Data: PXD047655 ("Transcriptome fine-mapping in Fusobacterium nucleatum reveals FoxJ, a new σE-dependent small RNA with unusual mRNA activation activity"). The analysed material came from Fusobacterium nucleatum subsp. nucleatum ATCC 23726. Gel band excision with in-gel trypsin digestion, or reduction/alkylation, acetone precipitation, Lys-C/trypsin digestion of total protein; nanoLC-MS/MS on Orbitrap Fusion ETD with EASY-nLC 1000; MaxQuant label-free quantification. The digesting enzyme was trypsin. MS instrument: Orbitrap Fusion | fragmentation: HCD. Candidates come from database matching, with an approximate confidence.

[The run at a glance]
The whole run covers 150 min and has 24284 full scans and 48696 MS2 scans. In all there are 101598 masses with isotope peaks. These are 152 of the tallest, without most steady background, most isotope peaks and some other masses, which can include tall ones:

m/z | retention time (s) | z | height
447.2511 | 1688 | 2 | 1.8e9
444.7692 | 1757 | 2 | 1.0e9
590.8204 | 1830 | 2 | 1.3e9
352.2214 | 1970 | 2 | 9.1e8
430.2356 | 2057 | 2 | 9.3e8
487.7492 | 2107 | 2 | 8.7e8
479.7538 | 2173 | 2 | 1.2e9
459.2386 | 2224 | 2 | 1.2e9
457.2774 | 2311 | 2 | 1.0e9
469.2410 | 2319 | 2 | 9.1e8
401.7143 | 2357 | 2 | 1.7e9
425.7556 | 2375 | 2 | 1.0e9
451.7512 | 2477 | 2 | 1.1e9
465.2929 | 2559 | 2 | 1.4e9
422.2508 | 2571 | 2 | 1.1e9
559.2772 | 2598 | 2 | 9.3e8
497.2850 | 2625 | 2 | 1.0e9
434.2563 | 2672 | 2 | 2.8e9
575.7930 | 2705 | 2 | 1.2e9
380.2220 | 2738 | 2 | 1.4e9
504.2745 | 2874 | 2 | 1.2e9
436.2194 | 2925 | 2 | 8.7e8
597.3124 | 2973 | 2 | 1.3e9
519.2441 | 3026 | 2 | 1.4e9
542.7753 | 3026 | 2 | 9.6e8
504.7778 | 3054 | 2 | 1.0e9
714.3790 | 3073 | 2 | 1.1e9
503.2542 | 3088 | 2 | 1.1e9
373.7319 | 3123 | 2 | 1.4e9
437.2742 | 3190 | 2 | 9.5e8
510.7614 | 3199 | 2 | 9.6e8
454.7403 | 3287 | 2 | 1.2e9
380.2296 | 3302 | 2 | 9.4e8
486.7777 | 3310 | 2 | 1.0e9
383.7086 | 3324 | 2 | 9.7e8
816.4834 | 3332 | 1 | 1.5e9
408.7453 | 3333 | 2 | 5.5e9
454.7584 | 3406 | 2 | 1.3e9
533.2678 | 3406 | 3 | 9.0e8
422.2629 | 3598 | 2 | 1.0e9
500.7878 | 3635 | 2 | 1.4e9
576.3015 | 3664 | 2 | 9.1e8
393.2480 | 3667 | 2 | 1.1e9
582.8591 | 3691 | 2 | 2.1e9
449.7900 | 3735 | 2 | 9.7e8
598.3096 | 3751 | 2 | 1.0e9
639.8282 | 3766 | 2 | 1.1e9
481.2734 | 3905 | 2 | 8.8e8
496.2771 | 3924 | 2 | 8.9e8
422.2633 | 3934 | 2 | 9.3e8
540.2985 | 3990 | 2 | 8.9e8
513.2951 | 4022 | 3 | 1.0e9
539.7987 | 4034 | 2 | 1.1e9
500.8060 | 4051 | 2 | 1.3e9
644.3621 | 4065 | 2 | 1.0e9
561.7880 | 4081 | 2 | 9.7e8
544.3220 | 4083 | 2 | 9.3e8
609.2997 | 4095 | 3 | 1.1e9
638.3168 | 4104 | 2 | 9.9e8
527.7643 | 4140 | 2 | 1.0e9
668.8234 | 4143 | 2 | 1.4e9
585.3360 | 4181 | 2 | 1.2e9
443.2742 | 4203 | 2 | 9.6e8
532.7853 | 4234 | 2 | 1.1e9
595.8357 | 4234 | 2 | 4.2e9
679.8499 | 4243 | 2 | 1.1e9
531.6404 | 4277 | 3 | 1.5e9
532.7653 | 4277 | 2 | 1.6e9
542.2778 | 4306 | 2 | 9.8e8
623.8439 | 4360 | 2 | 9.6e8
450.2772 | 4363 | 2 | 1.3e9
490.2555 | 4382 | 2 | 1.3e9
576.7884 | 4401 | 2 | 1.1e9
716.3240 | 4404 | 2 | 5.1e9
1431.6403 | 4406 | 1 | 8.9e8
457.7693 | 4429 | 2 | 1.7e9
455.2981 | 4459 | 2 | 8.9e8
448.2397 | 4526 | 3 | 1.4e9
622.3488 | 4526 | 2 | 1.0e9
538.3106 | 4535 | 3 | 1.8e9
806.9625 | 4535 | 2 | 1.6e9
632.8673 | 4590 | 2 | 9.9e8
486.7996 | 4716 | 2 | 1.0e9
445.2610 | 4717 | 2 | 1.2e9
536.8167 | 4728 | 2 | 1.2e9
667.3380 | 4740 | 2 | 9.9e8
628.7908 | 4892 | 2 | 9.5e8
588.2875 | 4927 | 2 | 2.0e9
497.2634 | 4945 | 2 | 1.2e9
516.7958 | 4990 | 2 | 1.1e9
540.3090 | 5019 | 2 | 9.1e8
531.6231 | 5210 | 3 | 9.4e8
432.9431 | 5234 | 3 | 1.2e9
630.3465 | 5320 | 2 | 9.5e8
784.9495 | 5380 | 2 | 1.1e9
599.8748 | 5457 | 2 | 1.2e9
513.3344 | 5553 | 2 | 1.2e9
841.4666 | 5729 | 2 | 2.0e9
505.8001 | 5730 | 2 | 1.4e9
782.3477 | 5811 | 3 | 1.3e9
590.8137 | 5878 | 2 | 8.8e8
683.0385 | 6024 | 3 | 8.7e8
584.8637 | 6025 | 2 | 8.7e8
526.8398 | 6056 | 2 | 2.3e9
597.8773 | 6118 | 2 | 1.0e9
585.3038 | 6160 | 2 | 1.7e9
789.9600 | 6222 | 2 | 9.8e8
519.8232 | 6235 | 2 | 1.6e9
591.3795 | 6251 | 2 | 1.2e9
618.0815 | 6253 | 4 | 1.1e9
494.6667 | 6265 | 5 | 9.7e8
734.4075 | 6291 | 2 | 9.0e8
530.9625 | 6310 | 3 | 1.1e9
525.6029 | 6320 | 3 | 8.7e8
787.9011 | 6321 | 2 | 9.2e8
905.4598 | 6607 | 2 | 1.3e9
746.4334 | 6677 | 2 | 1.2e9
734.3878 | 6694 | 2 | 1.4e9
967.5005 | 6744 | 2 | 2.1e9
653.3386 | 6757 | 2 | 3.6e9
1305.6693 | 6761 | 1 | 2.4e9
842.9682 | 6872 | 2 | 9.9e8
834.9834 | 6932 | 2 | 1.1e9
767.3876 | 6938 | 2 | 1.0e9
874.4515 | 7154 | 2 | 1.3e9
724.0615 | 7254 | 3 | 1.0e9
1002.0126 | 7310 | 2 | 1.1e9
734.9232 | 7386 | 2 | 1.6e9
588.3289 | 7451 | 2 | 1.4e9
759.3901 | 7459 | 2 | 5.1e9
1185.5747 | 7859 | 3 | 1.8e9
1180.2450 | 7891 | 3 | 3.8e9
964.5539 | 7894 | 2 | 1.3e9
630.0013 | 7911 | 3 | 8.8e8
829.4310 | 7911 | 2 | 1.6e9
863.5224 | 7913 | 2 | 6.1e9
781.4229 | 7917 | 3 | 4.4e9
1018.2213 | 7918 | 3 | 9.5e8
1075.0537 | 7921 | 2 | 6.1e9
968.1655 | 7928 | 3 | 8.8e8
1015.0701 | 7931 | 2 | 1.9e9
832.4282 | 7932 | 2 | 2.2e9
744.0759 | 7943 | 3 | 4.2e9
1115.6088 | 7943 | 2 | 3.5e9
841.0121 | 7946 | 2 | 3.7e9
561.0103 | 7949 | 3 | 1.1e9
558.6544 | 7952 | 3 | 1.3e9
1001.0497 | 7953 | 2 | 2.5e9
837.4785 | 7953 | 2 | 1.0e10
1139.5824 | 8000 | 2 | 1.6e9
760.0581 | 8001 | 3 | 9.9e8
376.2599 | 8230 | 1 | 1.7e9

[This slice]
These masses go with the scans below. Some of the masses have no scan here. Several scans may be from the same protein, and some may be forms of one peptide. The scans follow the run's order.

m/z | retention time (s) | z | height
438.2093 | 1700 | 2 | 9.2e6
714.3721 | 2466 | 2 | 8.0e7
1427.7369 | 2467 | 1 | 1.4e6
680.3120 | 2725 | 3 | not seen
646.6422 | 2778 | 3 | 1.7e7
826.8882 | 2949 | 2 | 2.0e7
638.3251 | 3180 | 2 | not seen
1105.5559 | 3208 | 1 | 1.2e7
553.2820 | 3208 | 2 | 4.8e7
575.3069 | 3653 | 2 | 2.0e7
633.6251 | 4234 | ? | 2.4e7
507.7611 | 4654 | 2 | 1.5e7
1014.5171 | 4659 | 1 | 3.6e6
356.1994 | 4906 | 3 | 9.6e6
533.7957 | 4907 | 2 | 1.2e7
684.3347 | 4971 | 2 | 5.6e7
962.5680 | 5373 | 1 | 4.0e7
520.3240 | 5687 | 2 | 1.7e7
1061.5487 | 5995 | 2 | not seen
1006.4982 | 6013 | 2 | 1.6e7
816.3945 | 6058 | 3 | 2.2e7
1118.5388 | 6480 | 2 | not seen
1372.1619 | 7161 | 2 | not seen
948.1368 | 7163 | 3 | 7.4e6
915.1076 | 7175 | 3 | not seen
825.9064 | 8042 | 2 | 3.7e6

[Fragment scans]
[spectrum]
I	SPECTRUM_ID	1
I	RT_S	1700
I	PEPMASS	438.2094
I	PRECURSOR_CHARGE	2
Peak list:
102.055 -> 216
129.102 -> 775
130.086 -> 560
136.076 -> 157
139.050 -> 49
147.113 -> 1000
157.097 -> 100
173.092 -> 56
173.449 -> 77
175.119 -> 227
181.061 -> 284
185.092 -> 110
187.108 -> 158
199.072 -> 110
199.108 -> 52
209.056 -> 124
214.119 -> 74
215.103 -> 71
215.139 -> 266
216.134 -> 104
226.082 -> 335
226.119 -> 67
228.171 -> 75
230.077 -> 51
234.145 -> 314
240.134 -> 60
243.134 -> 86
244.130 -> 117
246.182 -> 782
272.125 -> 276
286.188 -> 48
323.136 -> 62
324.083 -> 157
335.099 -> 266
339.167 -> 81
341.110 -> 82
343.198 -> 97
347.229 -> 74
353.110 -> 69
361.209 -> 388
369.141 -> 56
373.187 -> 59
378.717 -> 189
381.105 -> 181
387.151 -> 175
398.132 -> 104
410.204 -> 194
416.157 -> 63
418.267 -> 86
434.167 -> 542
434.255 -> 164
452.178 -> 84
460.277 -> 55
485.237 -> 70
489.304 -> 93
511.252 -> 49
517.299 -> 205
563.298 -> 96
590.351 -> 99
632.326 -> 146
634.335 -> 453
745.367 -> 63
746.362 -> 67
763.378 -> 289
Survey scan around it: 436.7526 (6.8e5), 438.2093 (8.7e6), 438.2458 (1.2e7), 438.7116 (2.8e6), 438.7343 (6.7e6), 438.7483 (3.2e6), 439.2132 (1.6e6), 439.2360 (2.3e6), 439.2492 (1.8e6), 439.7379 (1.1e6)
Peaks accounted for: y1 (147.113), y2 (246.182), y1-18 (129.102), y1-17 (130.086), y3 (361.209), b2-18 (226.082), int. DGV (272.125), a1 (102.055), y5 (517.299), int. DGVD (387.151), y6 (632.326), b4-18 (398.132), y3-18 (343.198), b3-18 (341.110), y2-18 (228.171), y7 (746.362), y4 (460.277)
Possible identities:
1. ENDGVDVK (near certain, 99%)
Protein: Uncharacterized protein (HMPREF0397_0082, D5RA47)

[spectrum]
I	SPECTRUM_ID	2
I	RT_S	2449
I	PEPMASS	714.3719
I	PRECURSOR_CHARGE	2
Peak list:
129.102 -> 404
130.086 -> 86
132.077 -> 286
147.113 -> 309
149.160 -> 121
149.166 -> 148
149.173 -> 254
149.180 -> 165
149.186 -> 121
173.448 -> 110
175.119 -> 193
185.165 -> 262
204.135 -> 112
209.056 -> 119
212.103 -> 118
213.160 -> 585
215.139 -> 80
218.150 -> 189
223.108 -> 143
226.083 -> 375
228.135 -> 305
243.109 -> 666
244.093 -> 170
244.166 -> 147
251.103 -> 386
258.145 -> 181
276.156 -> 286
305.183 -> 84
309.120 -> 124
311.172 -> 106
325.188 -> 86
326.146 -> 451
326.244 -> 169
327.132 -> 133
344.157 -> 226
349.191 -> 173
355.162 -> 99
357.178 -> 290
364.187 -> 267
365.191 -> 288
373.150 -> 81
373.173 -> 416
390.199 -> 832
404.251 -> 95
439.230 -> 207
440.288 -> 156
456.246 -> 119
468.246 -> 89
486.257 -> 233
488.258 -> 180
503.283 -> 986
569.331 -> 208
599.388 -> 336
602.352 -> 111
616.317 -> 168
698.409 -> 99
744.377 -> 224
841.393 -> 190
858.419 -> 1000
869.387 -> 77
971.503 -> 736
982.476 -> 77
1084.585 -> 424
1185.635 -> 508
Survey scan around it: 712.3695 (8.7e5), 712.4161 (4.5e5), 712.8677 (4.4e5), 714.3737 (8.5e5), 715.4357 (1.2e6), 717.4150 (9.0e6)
Peaks accounted for: y7 (858.419), y8 (971.503), b2 (243.109), y10 (1185.635), b3-18 (326.146), y9 (1084.585), b2-17 (226.083), y8(2+) (486.257), b3 (344.157), y6 (744.377), b4-18 (439.230), y1 (175.119), y7-17 (841.393), y4 (488.258), y5 (616.317), b3-17 (327.132)
Possible identities:
1. NQTLINQQNAQR (near certain, 99%)
Protein: Uncharacterized protein (HMPREF0397_0082, D5RA47)

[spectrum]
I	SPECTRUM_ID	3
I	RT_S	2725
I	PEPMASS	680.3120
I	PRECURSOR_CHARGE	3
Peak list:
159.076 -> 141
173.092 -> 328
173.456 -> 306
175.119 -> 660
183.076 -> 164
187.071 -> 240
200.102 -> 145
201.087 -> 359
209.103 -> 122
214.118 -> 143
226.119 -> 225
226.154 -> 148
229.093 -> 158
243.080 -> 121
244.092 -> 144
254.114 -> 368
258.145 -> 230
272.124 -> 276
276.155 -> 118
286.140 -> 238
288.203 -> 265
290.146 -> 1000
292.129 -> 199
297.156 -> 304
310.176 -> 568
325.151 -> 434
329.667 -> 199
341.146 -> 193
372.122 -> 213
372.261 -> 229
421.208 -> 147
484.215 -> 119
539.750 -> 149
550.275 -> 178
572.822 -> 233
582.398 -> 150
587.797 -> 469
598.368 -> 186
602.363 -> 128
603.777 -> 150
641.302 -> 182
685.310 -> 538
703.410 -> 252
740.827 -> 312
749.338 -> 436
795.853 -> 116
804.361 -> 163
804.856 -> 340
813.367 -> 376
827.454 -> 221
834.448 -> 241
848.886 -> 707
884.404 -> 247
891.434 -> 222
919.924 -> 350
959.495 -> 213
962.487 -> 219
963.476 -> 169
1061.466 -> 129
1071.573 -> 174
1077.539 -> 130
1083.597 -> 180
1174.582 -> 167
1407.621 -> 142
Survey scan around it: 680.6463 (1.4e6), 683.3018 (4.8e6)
Peaks accounted for: y2 (290.146), y13(2+) (848.886), y1 (175.119), y10(2+) (685.310), y11(2+) (749.338), b4-18 (325.151), y12(2+) (813.367), b3-18 (254.114), b2 (201.087), y15(2+) (919.924), y12-17(2+) (804.856), a2 (173.092), y11-17(2+) (740.827), b3 (272.124), y14(2+) (884.404), y5(2+) (329.667), int. QY (292.129), y5-17 (641.302), b2-18 (183.076), y12-18(2+) (804.361), y9(2+) (603.777), y8(2+) (539.750), int. AQ (200.102), int. AAA (214.118), y8-17 (1061.466), int. PRDD (484.215)
Possible identities:
1. EAAAAQQYQYQEPRDDR (near certain, 99%)
Protein: Uncharacterized protein (HMPREF0397_0082, D5RA47)

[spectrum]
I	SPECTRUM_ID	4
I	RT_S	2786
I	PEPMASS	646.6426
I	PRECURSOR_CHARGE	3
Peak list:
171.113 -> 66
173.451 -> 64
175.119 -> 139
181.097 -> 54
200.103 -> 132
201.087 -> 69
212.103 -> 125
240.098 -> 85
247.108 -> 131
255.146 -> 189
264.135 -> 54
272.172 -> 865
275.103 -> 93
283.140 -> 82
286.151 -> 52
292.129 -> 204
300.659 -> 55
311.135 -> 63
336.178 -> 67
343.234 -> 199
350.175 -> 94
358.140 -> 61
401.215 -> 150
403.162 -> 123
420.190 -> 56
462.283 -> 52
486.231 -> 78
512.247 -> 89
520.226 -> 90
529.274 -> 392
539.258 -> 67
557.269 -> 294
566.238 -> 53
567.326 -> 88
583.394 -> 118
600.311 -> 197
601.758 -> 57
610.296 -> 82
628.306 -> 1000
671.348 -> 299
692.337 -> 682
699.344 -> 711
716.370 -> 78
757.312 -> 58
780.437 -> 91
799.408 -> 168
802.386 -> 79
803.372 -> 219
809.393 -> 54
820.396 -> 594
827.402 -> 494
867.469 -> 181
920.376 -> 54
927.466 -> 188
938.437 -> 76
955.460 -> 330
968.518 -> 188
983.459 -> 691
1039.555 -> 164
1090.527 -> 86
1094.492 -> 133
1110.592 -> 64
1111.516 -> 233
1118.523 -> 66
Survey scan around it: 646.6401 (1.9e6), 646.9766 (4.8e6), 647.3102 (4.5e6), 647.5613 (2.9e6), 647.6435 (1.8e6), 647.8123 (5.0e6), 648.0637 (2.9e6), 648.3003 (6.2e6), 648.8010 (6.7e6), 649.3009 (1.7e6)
Peaks accounted for: b6 (628.306), y2 (272.172), b7 (699.344), y7 (983.459), y5 (692.337), y6 (820.396), b8 (827.402), y4 (529.274), b9 (955.460), a7 (671.348), b5 (557.269), y8 (1111.516), y6-17 (803.372), int. QY (292.129), a6 (600.311), y2-17 (255.146), a9 (927.466), a8 (799.408), y3 (401.215), y1 (175.119), y8-17 (1094.492), int. AQ (200.103), b7(2+) (350.175), y4-17 (512.247), a10 (1090.527), b6-18 (610.296), y6-18 (802.386), b4 (486.231), b9-17 (938.437), int. EA (201.087), b5-18 (539.258), b10 (1118.523), int. QQY (420.190), b8-18 (809.393), int. QY-28 (264.135), b2 (286.151)
Possible identities:
1. EREAAAAQQYQYQEPR (near certain, 99%)
Protein: Uncharacterized protein (HMPREF0397_0082, D5RA47)

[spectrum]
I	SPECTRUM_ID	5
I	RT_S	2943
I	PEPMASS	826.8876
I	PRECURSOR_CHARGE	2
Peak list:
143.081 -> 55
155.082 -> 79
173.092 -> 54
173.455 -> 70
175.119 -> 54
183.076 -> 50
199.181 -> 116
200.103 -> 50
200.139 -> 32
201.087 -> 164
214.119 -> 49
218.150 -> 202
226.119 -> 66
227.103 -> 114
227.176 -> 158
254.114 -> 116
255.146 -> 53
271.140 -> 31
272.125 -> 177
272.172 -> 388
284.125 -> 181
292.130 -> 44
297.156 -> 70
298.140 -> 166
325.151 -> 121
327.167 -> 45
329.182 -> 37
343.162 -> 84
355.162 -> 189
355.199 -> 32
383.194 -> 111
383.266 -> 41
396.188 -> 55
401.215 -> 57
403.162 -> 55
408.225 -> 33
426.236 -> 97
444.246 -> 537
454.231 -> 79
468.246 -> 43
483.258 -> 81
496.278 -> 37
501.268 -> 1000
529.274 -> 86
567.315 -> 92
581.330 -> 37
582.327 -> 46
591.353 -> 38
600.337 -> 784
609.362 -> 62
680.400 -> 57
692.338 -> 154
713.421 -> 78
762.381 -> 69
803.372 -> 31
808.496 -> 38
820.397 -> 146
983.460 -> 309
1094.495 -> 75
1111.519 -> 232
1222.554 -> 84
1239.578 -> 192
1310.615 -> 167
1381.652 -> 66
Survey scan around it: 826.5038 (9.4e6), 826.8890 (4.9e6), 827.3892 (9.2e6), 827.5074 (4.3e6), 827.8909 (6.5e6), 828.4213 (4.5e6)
Relative to scan 4, this peptide measures about 285.15 Da lighter. The peaks in common include that scan's y1, y2, y3, y4, y5, y6, y7 and y8. Shifted by that mass: scan 4's b4 to 201.087 (b2 here), b5 to 272.125 (b3 here), b6 to 343.162 (b4 here).
Peaks accounted for: y2 (272.172), y7 (983.460), y8 (1111.519), y9 (1239.578), int. QEP (355.162), b3 (272.125), y10 (1310.615), b2 (201.087), y5 (692.338), y6 (820.397), b4-18 (325.151), b3-18 (254.114), y4 (529.274), y9-17 (1222.554), b4 (343.162), y8-17 (1094.495), y11 (1381.652), y3 (401.215), b5-18 (396.188), a2 (173.092), y1 (175.119), y2-17 (255.146), b2-18 (183.076), int. AAA (214.119), int. AAQ (271.140), y6-17 (803.372)
Possible identities:
1. EAAAAQQYQYQEPR (near certain, 99%)
Protein: Uncharacterized protein (HMPREF0397_0082, D5RA47)

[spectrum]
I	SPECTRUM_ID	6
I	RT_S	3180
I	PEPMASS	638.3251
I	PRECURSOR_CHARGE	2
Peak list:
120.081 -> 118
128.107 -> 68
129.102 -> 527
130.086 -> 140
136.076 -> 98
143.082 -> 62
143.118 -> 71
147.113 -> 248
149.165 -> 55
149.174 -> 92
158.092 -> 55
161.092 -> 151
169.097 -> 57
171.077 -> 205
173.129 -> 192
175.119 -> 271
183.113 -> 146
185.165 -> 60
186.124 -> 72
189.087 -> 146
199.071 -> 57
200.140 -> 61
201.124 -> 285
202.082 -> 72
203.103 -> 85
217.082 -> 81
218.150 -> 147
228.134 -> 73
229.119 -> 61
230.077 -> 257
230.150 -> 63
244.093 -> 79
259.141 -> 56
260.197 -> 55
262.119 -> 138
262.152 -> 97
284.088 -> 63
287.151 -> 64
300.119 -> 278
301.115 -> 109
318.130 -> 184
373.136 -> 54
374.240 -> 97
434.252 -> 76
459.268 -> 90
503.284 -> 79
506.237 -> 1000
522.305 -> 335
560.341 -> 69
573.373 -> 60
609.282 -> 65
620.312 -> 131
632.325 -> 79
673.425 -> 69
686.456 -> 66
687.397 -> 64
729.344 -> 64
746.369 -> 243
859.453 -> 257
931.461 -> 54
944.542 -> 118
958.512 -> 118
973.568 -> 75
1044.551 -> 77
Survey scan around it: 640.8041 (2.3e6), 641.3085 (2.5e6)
Peaks accounted for: y1-18 (129.102), b3-18 (300.119), y7 (859.453), y1 (147.113), y6 (746.369), b2-18 (171.077), b3 (318.130), a2 (161.092), b2 (189.087), y1-17 (130.086), y3 (374.240), y4 (503.284), y5 (632.325), y6-17 (729.344), y2 (260.197), int. NEE (373.136)
Possible identities:
1. TSEVINEENLK (near certain, 99%)
Protein: ABC transporter, ATP-binding protein (HMPREF0397_0122, D5RA87)

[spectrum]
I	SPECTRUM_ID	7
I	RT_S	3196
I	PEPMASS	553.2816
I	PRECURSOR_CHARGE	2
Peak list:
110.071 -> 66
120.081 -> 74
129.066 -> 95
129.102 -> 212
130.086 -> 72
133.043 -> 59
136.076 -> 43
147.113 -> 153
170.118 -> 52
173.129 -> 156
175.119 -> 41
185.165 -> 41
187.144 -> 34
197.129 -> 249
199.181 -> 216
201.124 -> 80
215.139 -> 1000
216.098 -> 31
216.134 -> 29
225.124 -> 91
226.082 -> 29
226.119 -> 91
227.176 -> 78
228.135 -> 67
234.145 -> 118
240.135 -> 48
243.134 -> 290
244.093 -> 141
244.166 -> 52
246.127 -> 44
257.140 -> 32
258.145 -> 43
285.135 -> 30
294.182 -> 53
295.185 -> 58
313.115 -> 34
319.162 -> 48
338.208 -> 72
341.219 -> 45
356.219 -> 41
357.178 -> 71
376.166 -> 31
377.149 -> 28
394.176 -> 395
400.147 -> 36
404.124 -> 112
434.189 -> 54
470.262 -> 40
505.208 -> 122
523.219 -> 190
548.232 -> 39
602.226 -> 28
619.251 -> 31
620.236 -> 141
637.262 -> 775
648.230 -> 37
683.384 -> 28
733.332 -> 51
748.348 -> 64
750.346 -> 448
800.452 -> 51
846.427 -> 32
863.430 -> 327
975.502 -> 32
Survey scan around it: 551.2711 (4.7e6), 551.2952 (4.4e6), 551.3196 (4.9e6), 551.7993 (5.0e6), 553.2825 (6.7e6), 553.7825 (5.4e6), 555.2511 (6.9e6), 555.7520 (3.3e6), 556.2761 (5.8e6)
Peaks accounted for: a2 (215.139), y5 (637.262), y6 (750.346), y3 (394.176), y7 (863.430), b2 (243.134), int. IL-28 (199.181), y1-18 (129.102), y4 (523.219), y1 (147.113), y5-17 (620.236), int. NE (244.093), y4-18 (505.208), y2 (234.145), int. NEC(cam) (404.124), b2-18 (225.124), int. IL (227.176), b3-18 (338.208), y1-17 (130.086), int. INE (357.178), int. IN (228.135), immonium C(cam) (133.043), int. LIN (341.219), b3 (356.219), int. LINE (470.262), int. NE-28 (216.098), y3-18 (376.166), y5-18 (619.251), y2-18 (216.134), int. NE-18 (226.082), y3-17 (377.149)
Possible identities:
1. EILINEC(cam)SK (near certain, 99%)
Protein: Uncharacterized protein (HMPREF0397_0082, D5RA47)

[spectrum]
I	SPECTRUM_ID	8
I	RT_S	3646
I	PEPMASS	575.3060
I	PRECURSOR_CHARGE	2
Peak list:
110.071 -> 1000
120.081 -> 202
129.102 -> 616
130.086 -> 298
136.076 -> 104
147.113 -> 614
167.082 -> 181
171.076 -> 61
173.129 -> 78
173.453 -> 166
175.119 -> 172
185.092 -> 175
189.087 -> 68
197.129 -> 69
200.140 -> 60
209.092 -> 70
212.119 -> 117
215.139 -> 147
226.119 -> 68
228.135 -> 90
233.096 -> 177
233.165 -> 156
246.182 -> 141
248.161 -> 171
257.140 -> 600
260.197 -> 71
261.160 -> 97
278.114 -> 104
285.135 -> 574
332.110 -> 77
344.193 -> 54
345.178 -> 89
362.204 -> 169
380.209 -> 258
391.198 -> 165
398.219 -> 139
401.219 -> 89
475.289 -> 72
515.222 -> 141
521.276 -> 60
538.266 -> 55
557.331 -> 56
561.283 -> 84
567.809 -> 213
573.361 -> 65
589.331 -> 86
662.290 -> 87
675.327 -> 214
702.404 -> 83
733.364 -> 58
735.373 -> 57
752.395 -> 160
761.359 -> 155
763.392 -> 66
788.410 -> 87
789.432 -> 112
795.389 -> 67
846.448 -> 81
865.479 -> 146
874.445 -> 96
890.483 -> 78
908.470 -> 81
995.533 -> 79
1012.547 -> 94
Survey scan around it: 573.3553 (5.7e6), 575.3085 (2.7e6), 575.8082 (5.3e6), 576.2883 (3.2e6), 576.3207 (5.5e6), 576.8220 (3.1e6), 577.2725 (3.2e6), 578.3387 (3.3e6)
Peaks accounted for: immonium H (110.071), y1-18 (129.102), y1 (147.113), a2 (257.140), b2 (285.135), y1-17 (130.086), b3-18 (380.209), b5 (675.327), immonium F (120.081), y2 (248.161), y3 (362.204), int. IYN (391.198), y6 (752.395), int. FI-28 (233.165), y7 (865.479), b3 (398.219), immonium Y (136.076), int. YN (278.114), int. FI (261.160), y8 (1012.547), int. NL (228.135), y3-17 (345.178), b6 (788.410), y5 (589.331), b4 (561.283), y4 (475.289), int. NL-28 (200.140), y6-17 (735.373), int. FIYN (538.266), y3-18 (344.193)
Possible identities:
1. HFIYNLNTK (near certain, 99%)
Protein: Peptidase, S9A/B/C family, catalytic domain protein (dap2, D5RCG9)

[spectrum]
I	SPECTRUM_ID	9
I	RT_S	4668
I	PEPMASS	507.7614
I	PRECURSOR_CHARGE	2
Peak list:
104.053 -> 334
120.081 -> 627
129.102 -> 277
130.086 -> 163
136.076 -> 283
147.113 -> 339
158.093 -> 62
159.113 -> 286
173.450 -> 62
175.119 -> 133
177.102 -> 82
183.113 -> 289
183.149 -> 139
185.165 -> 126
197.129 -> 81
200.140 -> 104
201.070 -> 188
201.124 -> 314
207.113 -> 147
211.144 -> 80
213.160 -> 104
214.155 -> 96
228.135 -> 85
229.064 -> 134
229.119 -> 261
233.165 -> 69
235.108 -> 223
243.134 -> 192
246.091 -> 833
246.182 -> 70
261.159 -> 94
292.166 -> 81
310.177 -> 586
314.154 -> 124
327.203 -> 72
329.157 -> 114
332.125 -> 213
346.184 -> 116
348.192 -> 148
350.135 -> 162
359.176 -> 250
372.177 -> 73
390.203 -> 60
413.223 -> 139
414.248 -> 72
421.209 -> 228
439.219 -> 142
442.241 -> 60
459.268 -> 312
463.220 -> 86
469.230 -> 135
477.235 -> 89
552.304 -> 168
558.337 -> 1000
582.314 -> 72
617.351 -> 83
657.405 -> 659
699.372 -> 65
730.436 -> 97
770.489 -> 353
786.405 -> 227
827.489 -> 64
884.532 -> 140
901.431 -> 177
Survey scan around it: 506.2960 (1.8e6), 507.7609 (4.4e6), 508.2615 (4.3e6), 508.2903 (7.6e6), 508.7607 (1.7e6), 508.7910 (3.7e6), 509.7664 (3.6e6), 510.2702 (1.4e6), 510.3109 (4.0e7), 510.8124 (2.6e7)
Peaks accounted for: immonium F (120.081), y2 (310.177), y1 (147.113), a2 (201.124), immonium Y (136.076), y1-18 (129.102), b2 (229.119), y3-18 (421.209), y6 (786.405), int. DSF-18 (332.125), y7 (901.431), y4 (552.304), y1-17 (130.086), int. DSF (350.135), int. SFL (348.192), y3 (439.219), int. SFLE (477.235), b4 (463.220), y2-18 (292.166), y5 (699.372), int. FLE (390.203)
Possible identities:
1. LDSFLEYK (near certain, 99%)
Protein: Peptidase, S9A/B/C family, catalytic domain protein (dap2, D5RCG9)
Likely also present: MNLVVLNGR (2+, m/z 508.29): y1 (175.119), b2 (246.091), y3 (346.184), b3 (359.176), y4 (459.268), y5 (558.337), y6 (657.405), y7 (770.489), y8 (884.532)

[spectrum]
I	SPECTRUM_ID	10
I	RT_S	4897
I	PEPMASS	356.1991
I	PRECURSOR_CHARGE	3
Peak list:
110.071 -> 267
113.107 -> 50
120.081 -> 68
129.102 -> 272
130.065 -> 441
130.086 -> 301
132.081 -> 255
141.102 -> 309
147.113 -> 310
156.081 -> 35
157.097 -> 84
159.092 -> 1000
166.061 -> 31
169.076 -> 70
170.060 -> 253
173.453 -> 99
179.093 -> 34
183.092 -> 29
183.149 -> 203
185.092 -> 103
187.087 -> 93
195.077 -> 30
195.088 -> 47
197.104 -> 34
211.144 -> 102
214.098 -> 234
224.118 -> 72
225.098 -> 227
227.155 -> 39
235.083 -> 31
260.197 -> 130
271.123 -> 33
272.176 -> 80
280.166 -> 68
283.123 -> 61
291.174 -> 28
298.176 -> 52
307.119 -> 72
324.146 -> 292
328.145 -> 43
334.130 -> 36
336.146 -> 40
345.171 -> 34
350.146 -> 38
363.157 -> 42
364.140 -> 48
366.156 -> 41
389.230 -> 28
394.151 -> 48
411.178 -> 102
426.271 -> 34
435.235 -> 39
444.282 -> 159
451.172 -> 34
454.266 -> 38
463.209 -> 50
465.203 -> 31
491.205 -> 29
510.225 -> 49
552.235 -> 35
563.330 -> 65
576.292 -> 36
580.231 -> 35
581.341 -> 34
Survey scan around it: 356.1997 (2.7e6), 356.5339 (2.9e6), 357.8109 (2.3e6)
Peaks accounted for: immonium W (159.092), y1 (147.113), y1-17 (130.086), y1-18 (129.102), immonium H (110.071), y4 (444.282), y2 (260.197), int. WHS (411.178), a2 (272.176), int. SPL-18 (280.166), y5-18 (563.330), int. SPL (298.176), int. WWH (510.225), int. HSPL (435.235), y4-18 (426.271), y5 (581.341), y5(2+) (291.174)
Possible identities:
1. LWWHSPLK (very likely, 95%)
Protein: Peptidase, S9A/B/C family, catalytic domain protein (dap2, D5RCG9)

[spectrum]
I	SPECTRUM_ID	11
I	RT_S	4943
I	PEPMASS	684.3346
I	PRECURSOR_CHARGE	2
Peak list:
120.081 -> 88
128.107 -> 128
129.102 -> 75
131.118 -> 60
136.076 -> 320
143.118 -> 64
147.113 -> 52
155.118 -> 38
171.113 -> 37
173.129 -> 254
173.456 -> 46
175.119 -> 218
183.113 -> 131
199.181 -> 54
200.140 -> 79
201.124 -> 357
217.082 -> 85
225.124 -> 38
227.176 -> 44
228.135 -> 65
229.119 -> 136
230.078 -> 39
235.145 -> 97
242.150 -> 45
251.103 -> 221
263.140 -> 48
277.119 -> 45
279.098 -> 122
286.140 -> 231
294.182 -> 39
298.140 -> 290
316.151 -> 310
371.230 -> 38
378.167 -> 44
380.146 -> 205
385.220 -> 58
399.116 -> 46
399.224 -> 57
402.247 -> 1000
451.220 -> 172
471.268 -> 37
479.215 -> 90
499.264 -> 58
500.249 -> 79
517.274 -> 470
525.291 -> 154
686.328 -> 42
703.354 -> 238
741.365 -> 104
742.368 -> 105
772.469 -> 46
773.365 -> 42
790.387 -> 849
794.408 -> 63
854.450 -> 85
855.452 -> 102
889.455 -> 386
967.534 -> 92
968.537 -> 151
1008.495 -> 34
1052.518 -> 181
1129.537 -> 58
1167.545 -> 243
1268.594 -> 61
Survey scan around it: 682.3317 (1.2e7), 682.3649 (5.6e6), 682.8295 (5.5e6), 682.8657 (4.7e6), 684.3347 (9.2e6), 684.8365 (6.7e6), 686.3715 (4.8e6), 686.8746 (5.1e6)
Peaks accounted for: y4 (402.247), y7 (790.387), y5 (517.274), y8 (889.455), b2 (201.124), immonium Y (136.076), b3 (316.151), b3-18 (298.140), a2 (173.129), y10 (1167.545), y6 (703.354), int. DY-28 (251.103), y1 (175.119), int. TDY (380.146), y9 (1052.518), a4 (451.220), b2-18 (183.113), int. DY (279.098), int. YV-28 (235.145), b4 (479.215), int. TD (217.082), y5-17 (500.249), int. GGL (228.135), int. GL-28 (143.118), y11 (1268.594), y4-17 (385.220), int. YV (263.140), int. DYV (378.167), y7-17 (773.365), y6-17 (686.328), int. N(deam)GG (230.078), int. GL (171.113)
Possible identities:
1. VTDYVSWN(deam)GGLR (near certain, 99%)
Protein: Uncharacterized protein (HMPREF0397_0082, D5RA47)

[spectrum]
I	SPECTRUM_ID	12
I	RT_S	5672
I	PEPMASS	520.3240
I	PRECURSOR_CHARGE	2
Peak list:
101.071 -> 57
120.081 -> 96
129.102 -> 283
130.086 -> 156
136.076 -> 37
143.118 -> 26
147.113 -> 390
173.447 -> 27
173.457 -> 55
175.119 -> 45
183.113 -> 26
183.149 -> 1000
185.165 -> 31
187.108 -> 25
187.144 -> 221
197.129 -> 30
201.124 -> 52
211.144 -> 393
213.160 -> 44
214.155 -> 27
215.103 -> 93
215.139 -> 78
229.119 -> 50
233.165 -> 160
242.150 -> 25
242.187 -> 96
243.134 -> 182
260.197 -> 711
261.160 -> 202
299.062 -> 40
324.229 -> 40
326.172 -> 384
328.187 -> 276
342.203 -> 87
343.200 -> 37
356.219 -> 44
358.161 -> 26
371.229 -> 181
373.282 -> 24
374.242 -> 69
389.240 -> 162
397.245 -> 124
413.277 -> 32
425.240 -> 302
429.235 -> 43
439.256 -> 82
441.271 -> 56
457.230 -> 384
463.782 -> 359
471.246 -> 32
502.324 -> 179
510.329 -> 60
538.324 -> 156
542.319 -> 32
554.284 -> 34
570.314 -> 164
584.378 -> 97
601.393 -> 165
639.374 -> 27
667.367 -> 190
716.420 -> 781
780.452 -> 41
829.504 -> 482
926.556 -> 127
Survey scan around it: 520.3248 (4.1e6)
Peaks accounted for: a2 (183.149), y6 (716.420), y2 (260.197), y7 (829.504), b2 (211.144), y1 (147.113), int. DVIE (457.230), int. PID (326.172), y8(2+) (463.782), int. PIDV (425.240), y1-18 (129.102), int. IDV (328.187), int. PIDVIE (667.367), int. IE (243.134), y3-18 (371.229), y4 (502.324), y5 (601.393), y3 (389.240), y1-17 (130.086), b5 (538.324), y8 (926.556), y2-18 (242.187), int. DV (215.103), int. VIE (342.203), b4 (439.256), int. IE-28 (215.139), a5 (510.329), int. IDVI (441.271), int. ID-28 (201.124), int. ID (229.119), int. IEI (356.219), int. VI (213.160), b7 (780.452), b3 (324.229), int. VI-28 (185.165), int. DV-28 (187.108)
Possible identities:
1. LPIDVIEIK (near certain, 99%)
Protein: Peptidase, S9A/B/C family, catalytic domain protein (dap2, D5RCG9)

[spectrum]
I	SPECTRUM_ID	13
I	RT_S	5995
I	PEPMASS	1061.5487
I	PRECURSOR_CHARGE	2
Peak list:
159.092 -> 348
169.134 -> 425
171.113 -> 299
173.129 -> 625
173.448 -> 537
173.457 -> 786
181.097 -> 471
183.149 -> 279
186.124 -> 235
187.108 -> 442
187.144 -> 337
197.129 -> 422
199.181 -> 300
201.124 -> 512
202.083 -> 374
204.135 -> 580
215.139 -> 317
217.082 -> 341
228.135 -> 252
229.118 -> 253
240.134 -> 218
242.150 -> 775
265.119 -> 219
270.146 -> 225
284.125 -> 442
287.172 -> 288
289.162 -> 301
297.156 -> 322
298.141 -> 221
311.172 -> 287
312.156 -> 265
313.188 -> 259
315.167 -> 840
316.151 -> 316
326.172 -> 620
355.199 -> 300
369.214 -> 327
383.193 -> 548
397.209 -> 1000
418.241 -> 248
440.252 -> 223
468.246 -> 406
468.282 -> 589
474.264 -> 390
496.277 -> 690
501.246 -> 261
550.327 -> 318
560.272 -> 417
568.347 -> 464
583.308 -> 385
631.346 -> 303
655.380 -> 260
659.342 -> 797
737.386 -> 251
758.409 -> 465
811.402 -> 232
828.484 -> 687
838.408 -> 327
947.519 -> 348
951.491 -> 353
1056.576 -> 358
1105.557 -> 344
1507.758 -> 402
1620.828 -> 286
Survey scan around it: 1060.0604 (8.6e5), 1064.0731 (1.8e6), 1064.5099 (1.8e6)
Peaks accounted for: b3 (315.167), y13 (1507.758), b2 (202.083), y8 (951.491), immonium W (159.092), y7 (838.408), b3-18 (297.156), a3 (287.172), y14 (1620.828), b4 (501.246), y3 (418.241), b3-17 (298.141)
Possible identities:
1. NSLWLNNNTILFSADRDK selected as M+1 (very likely, 90%)
Protein: Peptidase, S9A/B/C family, catalytic domain protein (dap2, D5RCG9)

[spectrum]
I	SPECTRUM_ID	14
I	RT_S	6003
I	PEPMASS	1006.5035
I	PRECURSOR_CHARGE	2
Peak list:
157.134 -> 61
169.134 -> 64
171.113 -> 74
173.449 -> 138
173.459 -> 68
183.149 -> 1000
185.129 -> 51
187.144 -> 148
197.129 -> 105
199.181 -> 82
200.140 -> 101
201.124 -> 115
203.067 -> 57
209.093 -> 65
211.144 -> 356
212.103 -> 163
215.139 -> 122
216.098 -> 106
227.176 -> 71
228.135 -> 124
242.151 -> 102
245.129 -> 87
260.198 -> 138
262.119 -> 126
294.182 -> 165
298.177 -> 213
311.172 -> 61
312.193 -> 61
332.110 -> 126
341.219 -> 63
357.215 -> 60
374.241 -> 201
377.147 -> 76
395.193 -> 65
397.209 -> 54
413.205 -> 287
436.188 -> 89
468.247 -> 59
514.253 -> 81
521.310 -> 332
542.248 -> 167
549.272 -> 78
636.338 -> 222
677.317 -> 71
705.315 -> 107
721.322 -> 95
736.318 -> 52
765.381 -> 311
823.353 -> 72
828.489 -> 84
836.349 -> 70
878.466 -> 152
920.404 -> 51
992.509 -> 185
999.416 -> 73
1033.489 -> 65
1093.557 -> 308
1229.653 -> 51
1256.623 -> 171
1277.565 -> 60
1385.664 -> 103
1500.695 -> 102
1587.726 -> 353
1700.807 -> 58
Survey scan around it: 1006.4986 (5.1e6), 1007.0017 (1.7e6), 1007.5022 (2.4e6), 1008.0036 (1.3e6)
Peaks accounted for: y13 (1587.726), y4 (521.310), y6 (765.381), y9 (1093.557), int. PISD (413.205), y5 (636.338), int. PIS (298.177), y3 (374.241), y8 (992.509), y10 (1256.623), int. PISDE (542.248), b3-18 (294.182), y7 (878.466), a2 (187.144), y2 (260.198), int. SDE (332.110), b2 (215.139), int. PISDEY (705.315), b2-18 (197.129), y11 (1385.664), y12 (1500.695), int. DFN (377.147), b3 (312.193), y3-17 (357.215), y14 (1700.807)
Possible identities:
1. LTPISDEYTNIEDFNIK (very likely, 90%)
Protein: Peptidase, S9A/B/C family, catalytic domain protein (dap2, D5RCG9)

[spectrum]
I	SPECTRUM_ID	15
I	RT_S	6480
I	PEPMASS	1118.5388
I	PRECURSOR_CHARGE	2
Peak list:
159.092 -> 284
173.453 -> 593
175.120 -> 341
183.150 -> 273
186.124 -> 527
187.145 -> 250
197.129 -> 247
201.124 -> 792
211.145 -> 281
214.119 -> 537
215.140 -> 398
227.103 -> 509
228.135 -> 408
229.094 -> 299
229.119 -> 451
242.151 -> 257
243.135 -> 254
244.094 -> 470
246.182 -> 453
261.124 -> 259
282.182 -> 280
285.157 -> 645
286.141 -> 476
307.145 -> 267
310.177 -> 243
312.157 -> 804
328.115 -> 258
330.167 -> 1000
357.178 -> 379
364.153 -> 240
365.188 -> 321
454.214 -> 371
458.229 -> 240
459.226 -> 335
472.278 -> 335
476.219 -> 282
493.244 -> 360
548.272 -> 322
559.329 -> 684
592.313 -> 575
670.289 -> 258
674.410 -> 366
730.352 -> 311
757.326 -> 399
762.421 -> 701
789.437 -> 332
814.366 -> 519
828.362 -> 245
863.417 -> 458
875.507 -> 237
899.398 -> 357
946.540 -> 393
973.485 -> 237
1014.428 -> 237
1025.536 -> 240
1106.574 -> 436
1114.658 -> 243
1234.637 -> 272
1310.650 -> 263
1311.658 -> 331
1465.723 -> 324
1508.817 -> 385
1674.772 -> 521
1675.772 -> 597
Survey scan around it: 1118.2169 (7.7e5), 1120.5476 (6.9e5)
Peaks accounted for: nothing assigned
Possible identities: no reliable match

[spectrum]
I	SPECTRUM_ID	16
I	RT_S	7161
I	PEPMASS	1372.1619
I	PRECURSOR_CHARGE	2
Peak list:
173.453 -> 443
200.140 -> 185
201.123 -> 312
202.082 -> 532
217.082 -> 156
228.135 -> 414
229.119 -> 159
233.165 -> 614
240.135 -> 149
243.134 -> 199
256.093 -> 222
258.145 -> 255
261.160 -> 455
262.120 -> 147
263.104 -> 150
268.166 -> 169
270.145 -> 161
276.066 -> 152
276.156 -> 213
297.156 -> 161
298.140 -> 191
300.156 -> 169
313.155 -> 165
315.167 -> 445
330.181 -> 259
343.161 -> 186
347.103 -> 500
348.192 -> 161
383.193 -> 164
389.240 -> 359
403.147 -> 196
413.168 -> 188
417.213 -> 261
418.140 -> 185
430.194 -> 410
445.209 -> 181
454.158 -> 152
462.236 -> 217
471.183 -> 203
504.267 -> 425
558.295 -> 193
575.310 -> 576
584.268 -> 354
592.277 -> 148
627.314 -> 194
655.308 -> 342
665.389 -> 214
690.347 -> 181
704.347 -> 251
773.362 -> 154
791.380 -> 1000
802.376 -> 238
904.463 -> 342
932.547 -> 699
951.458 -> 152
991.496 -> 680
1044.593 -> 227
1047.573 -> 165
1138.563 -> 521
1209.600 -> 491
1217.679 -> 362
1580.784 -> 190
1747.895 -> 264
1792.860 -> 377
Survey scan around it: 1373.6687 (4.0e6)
Peaks accounted for: y7 (791.380), y9 (991.496), a2 (233.165), int. SN (202.082), y10 (1138.563), y11 (1209.600), b2 (261.160), int. LSN (315.167), y4 (504.267), int. NL (228.135), int. SNLD (430.194), y17 (1792.860), y3 (389.240), int. PDGSNL (584.268), y8 (904.463), int. LS (201.123), b3-18 (330.181), y2-18 (258.145), y6 (704.347), b4 (462.236), y2 (276.156), int. PDGSN (471.183), int. LE (243.134), int. SEAD (403.147), b5-17 (558.295), y15 (1580.784), int. NLD (343.161), int. NL-28 (200.140), b6 (690.347), b4-17 (445.209), int. ADL (300.156), int. LSN-18 (297.156), b3 (348.192), int. LD (229.119), int. SE (217.082), y7-18 (773.362), b8 (951.458), int. DF (263.104), int. FN (262.120)
Possible identities:
1. FLSNLDFNPDGSNLAFSISEADLEK (near certain, 99%)
Protein: Peptidase, S9A/B/C family, catalytic domain protein (dap2, D5RCG9)

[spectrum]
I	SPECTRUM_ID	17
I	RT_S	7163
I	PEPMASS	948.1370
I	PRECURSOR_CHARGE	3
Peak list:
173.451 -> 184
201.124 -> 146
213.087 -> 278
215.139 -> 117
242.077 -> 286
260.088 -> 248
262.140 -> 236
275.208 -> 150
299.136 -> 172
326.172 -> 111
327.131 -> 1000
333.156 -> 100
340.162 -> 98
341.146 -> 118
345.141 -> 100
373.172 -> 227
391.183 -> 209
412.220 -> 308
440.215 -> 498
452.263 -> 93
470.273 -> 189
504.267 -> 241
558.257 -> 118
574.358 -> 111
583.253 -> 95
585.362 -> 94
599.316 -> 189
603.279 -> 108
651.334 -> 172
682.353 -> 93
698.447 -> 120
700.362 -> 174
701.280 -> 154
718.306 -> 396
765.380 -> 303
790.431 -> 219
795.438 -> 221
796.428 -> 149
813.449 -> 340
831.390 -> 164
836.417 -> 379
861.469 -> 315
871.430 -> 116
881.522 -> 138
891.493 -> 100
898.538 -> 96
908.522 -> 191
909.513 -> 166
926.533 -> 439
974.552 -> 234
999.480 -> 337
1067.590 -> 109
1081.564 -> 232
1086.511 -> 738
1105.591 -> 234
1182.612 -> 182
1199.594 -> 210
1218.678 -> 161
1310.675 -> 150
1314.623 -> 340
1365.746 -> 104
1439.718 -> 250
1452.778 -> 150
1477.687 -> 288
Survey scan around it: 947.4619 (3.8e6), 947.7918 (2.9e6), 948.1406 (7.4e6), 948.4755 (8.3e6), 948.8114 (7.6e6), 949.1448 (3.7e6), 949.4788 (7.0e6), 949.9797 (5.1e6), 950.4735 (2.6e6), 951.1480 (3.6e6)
Peaks accounted for: int. PDN (327.131), y9 (1086.511), int. IPDN (440.215), b8 (926.533), int. PDNLYD (718.306), y7 (836.417), b7 (813.449), y11 (1314.623), y8 (999.480), y6 (765.380), y12 (1477.687), int. PD (213.087), y4 (504.267), y2 (262.140), y3-18 (373.172), b7-18 (795.438), y10 (1199.594), y3 (391.183), b8-18 (908.522), b4 (470.273), b5 (599.316), b6 (700.362), y5 (651.334), b8-17 (909.513), b7-17 (796.428), int. IS (201.124), int. TI (215.139), y5(2+) (326.172), int. PDNLY (603.279), b12 (1365.746), int. ANF (333.156), b3-17 (340.162), a8 (898.538), b6-18 (682.353), b4-18 (452.263)
Possible identities:
1. NNKLETIIPDNLYDISYANFIEDK (very likely, 90%)
Protein: Peptidase, S9A/B/C family, catalytic domain protein (dap2, D5RCG9)

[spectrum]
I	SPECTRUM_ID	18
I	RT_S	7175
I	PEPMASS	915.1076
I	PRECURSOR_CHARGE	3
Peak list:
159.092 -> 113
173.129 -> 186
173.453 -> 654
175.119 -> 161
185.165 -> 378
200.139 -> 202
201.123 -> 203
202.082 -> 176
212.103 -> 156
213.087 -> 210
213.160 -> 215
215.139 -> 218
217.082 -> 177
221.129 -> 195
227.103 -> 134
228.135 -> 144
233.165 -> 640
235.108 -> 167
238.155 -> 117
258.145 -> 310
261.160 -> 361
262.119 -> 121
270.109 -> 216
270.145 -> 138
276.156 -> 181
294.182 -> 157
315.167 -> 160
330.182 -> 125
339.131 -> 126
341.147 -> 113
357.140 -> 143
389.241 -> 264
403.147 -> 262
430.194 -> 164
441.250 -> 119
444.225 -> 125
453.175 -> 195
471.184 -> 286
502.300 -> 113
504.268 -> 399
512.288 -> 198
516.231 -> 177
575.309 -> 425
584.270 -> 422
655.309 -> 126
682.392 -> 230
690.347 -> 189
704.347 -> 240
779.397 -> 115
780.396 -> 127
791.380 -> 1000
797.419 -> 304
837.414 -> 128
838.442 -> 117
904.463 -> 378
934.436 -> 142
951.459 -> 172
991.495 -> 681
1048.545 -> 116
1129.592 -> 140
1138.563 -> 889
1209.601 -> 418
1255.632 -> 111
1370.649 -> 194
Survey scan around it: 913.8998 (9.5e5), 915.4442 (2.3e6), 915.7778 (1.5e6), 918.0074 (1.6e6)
The same neutral mass as scan 16, in a different charge state and at about the same time. Recurring here: scan 16's y3, y4, y6, y7, y8, y9, y10 and y11.
Peaks accounted for: y7 (791.380), y10 (1138.563), y9 (991.495), a2 (233.165), int. PDGSNL (584.270), y11 (1209.601), y4 (504.268), y8 (904.463), b2 (261.160), y2-18 (258.145), int. PDGSN (471.184), y3 (389.241), int. SEAD (403.147), y6 (704.347), int. PDG (270.109), int. PD (213.087), int. LS (201.123), int. NL-28 (200.139), b6 (690.347), int. LS-28 (173.129), y2 (276.156), int. SE (217.082), int. SN (202.082), b8 (951.459), int. FS (235.108), int. SNLD (430.194), int. LSN (315.167), int. NP (212.103), int. NL (228.135), int. PDGS (357.140), b8-17 (934.436), b7 (837.414), b3-18 (330.182), b4-18 (444.225), int. FN (262.119)
Possible identities:
1. FLSNLDFNPDGSNLAFSISEADLEK (near certain, 99%)
Protein: Peptidase, S9A/B/C family, catalytic domain protein (dap2, D5RCG9)

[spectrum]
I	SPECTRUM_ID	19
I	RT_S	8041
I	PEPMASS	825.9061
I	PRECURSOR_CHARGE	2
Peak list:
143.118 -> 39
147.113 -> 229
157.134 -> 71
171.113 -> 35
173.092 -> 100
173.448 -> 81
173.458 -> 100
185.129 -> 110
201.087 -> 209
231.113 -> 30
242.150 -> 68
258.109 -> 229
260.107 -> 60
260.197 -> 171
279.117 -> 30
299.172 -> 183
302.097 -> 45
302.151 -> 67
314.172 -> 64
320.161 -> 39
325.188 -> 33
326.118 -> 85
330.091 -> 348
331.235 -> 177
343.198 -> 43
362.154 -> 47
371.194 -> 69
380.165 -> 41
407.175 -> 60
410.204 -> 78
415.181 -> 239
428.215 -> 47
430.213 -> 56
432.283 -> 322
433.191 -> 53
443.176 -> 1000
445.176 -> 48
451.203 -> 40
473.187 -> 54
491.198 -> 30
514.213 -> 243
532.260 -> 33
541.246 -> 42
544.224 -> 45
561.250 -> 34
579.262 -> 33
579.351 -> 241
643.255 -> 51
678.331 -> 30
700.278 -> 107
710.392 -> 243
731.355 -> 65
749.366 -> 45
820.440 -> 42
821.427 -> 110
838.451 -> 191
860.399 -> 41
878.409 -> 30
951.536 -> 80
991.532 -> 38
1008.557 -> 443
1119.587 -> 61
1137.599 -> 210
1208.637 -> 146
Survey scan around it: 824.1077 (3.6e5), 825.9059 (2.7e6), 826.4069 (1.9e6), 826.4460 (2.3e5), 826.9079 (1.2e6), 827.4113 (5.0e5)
Peaks accounted for: b3 (443.176), y9 (1008.557), b2 (330.091), y4 (432.283), y6 (710.392), b4 (514.213), y5 (579.351), a3 (415.181), y1 (147.113), int. AEG (258.109), y10 (1137.599), int. AE (201.087), y7 (838.451), int. GLQ (299.172), y3 (331.235), y2 (260.197), y11 (1208.637), int. LA (185.129), y7-17 (821.427), b6 (700.278), int. TA (173.092), y8 (951.536), int. LA-28 (157.134), int. LAEG (371.194), int. LQ (242.150), int. FTA-18 (302.151), int. LAE (314.172), y10-18 (1119.587), int. QMF (407.175), int. QM (260.107), int. GLQM (430.213), b5 (643.255), int. EGLQ (428.215), int. MFT-18 (362.154), a2 (302.097), y7-18 (820.440), int. MFT (380.165), int. MFTA (451.203), int. GL-28 (143.118), int. FTA (320.161), y9-17 (991.532), int. GL (171.113), int. MF (279.117)
Possible identities:
1. C(pyrocam)WLAEGLQMFTALK (likely, 75%)
2. another sequence or form (long shot, 25%)
Protein: Peptidase, S9A/B/C family, catalytic domain protein (dap2, D5RCG9), if the peptide is right

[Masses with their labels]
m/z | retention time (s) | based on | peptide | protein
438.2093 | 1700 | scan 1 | ENDGVDVK | Uncharacterized protein (D5RA47)
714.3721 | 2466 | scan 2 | NQTLINQQNAQR | Uncharacterized protein (D5RA47)
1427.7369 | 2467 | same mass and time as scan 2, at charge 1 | NQTLINQQNAQR | Uncharacterized protein (D5RA47)
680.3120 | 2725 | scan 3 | EAAAAQQYQYQEPRDDR | Uncharacterized protein (D5RA47)
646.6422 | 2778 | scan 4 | EREAAAAQQYQYQEPR | Uncharacterized protein (D5RA47)
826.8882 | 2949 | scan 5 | EAAAAQQYQYQEPR | Uncharacterized protein (D5RA47)
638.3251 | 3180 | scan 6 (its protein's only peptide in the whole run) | TSEVINEENLK | ABC transporter, ATP-binding protein (D5RA87) (rests on one peptide)
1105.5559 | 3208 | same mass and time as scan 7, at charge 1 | EILINEC(cam)SK | Uncharacterized protein (D5RA47)
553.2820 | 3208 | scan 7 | EILINEC(cam)SK | Uncharacterized protein (D5RA47)
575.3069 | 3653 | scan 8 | HFIYNLNTK | dap2
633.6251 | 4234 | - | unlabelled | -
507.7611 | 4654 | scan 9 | LDSFLEYK | dap2
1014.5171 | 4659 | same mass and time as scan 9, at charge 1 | LDSFLEYK | dap2
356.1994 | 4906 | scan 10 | LWWHSPLK | dap2
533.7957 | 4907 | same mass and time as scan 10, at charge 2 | LWWHSPLK | dap2
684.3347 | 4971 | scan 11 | VTDYVSWN(deam)GGLR | Uncharacterized protein (D5RA47)
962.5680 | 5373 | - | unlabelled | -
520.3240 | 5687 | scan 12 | LPIDVIEIK | dap2
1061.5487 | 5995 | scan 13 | NSLWLNNNTILFSADRDK selected as M+1 | dap2
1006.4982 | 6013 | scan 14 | LTPISDEYTNIEDFNIK | dap2
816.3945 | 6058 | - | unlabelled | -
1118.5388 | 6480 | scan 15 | unlabelled | -
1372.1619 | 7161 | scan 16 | FLSNLDFNPDGSNLAFSISEADLEK | dap2
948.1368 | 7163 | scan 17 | NNKLETIIPDNLYDISYANFIEDK | dap2
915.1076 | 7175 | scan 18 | FLSNLDFNPDGSNLAFSISEADLEK | dap2
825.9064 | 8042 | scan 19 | C(pyrocam)WLAEGLQMFTALK (uncertain) | dap2, if the peptide is right

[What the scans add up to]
- Scans 1, 2, 3, 4, 5, 7 and 11: 7 peptides of Uncharacterized protein (HMPREF0397_0082, D5RA47). These scans cover residues 23-34, 52-70, 119-138 and 166-174 of its 185 residues.
- Scans 8, 9, 10, 12, 13, 14, 16, 17 and 18: 8 peptides of Peptidase, S9A/B/C family, catalytic domain protein (dap2, D5RCG9). These scans cover residues 6-38, 43-51, 66-83, 115-123, 197-213, 241-264 and 577-584 of its 660 residues. Scan 19 may belong here too.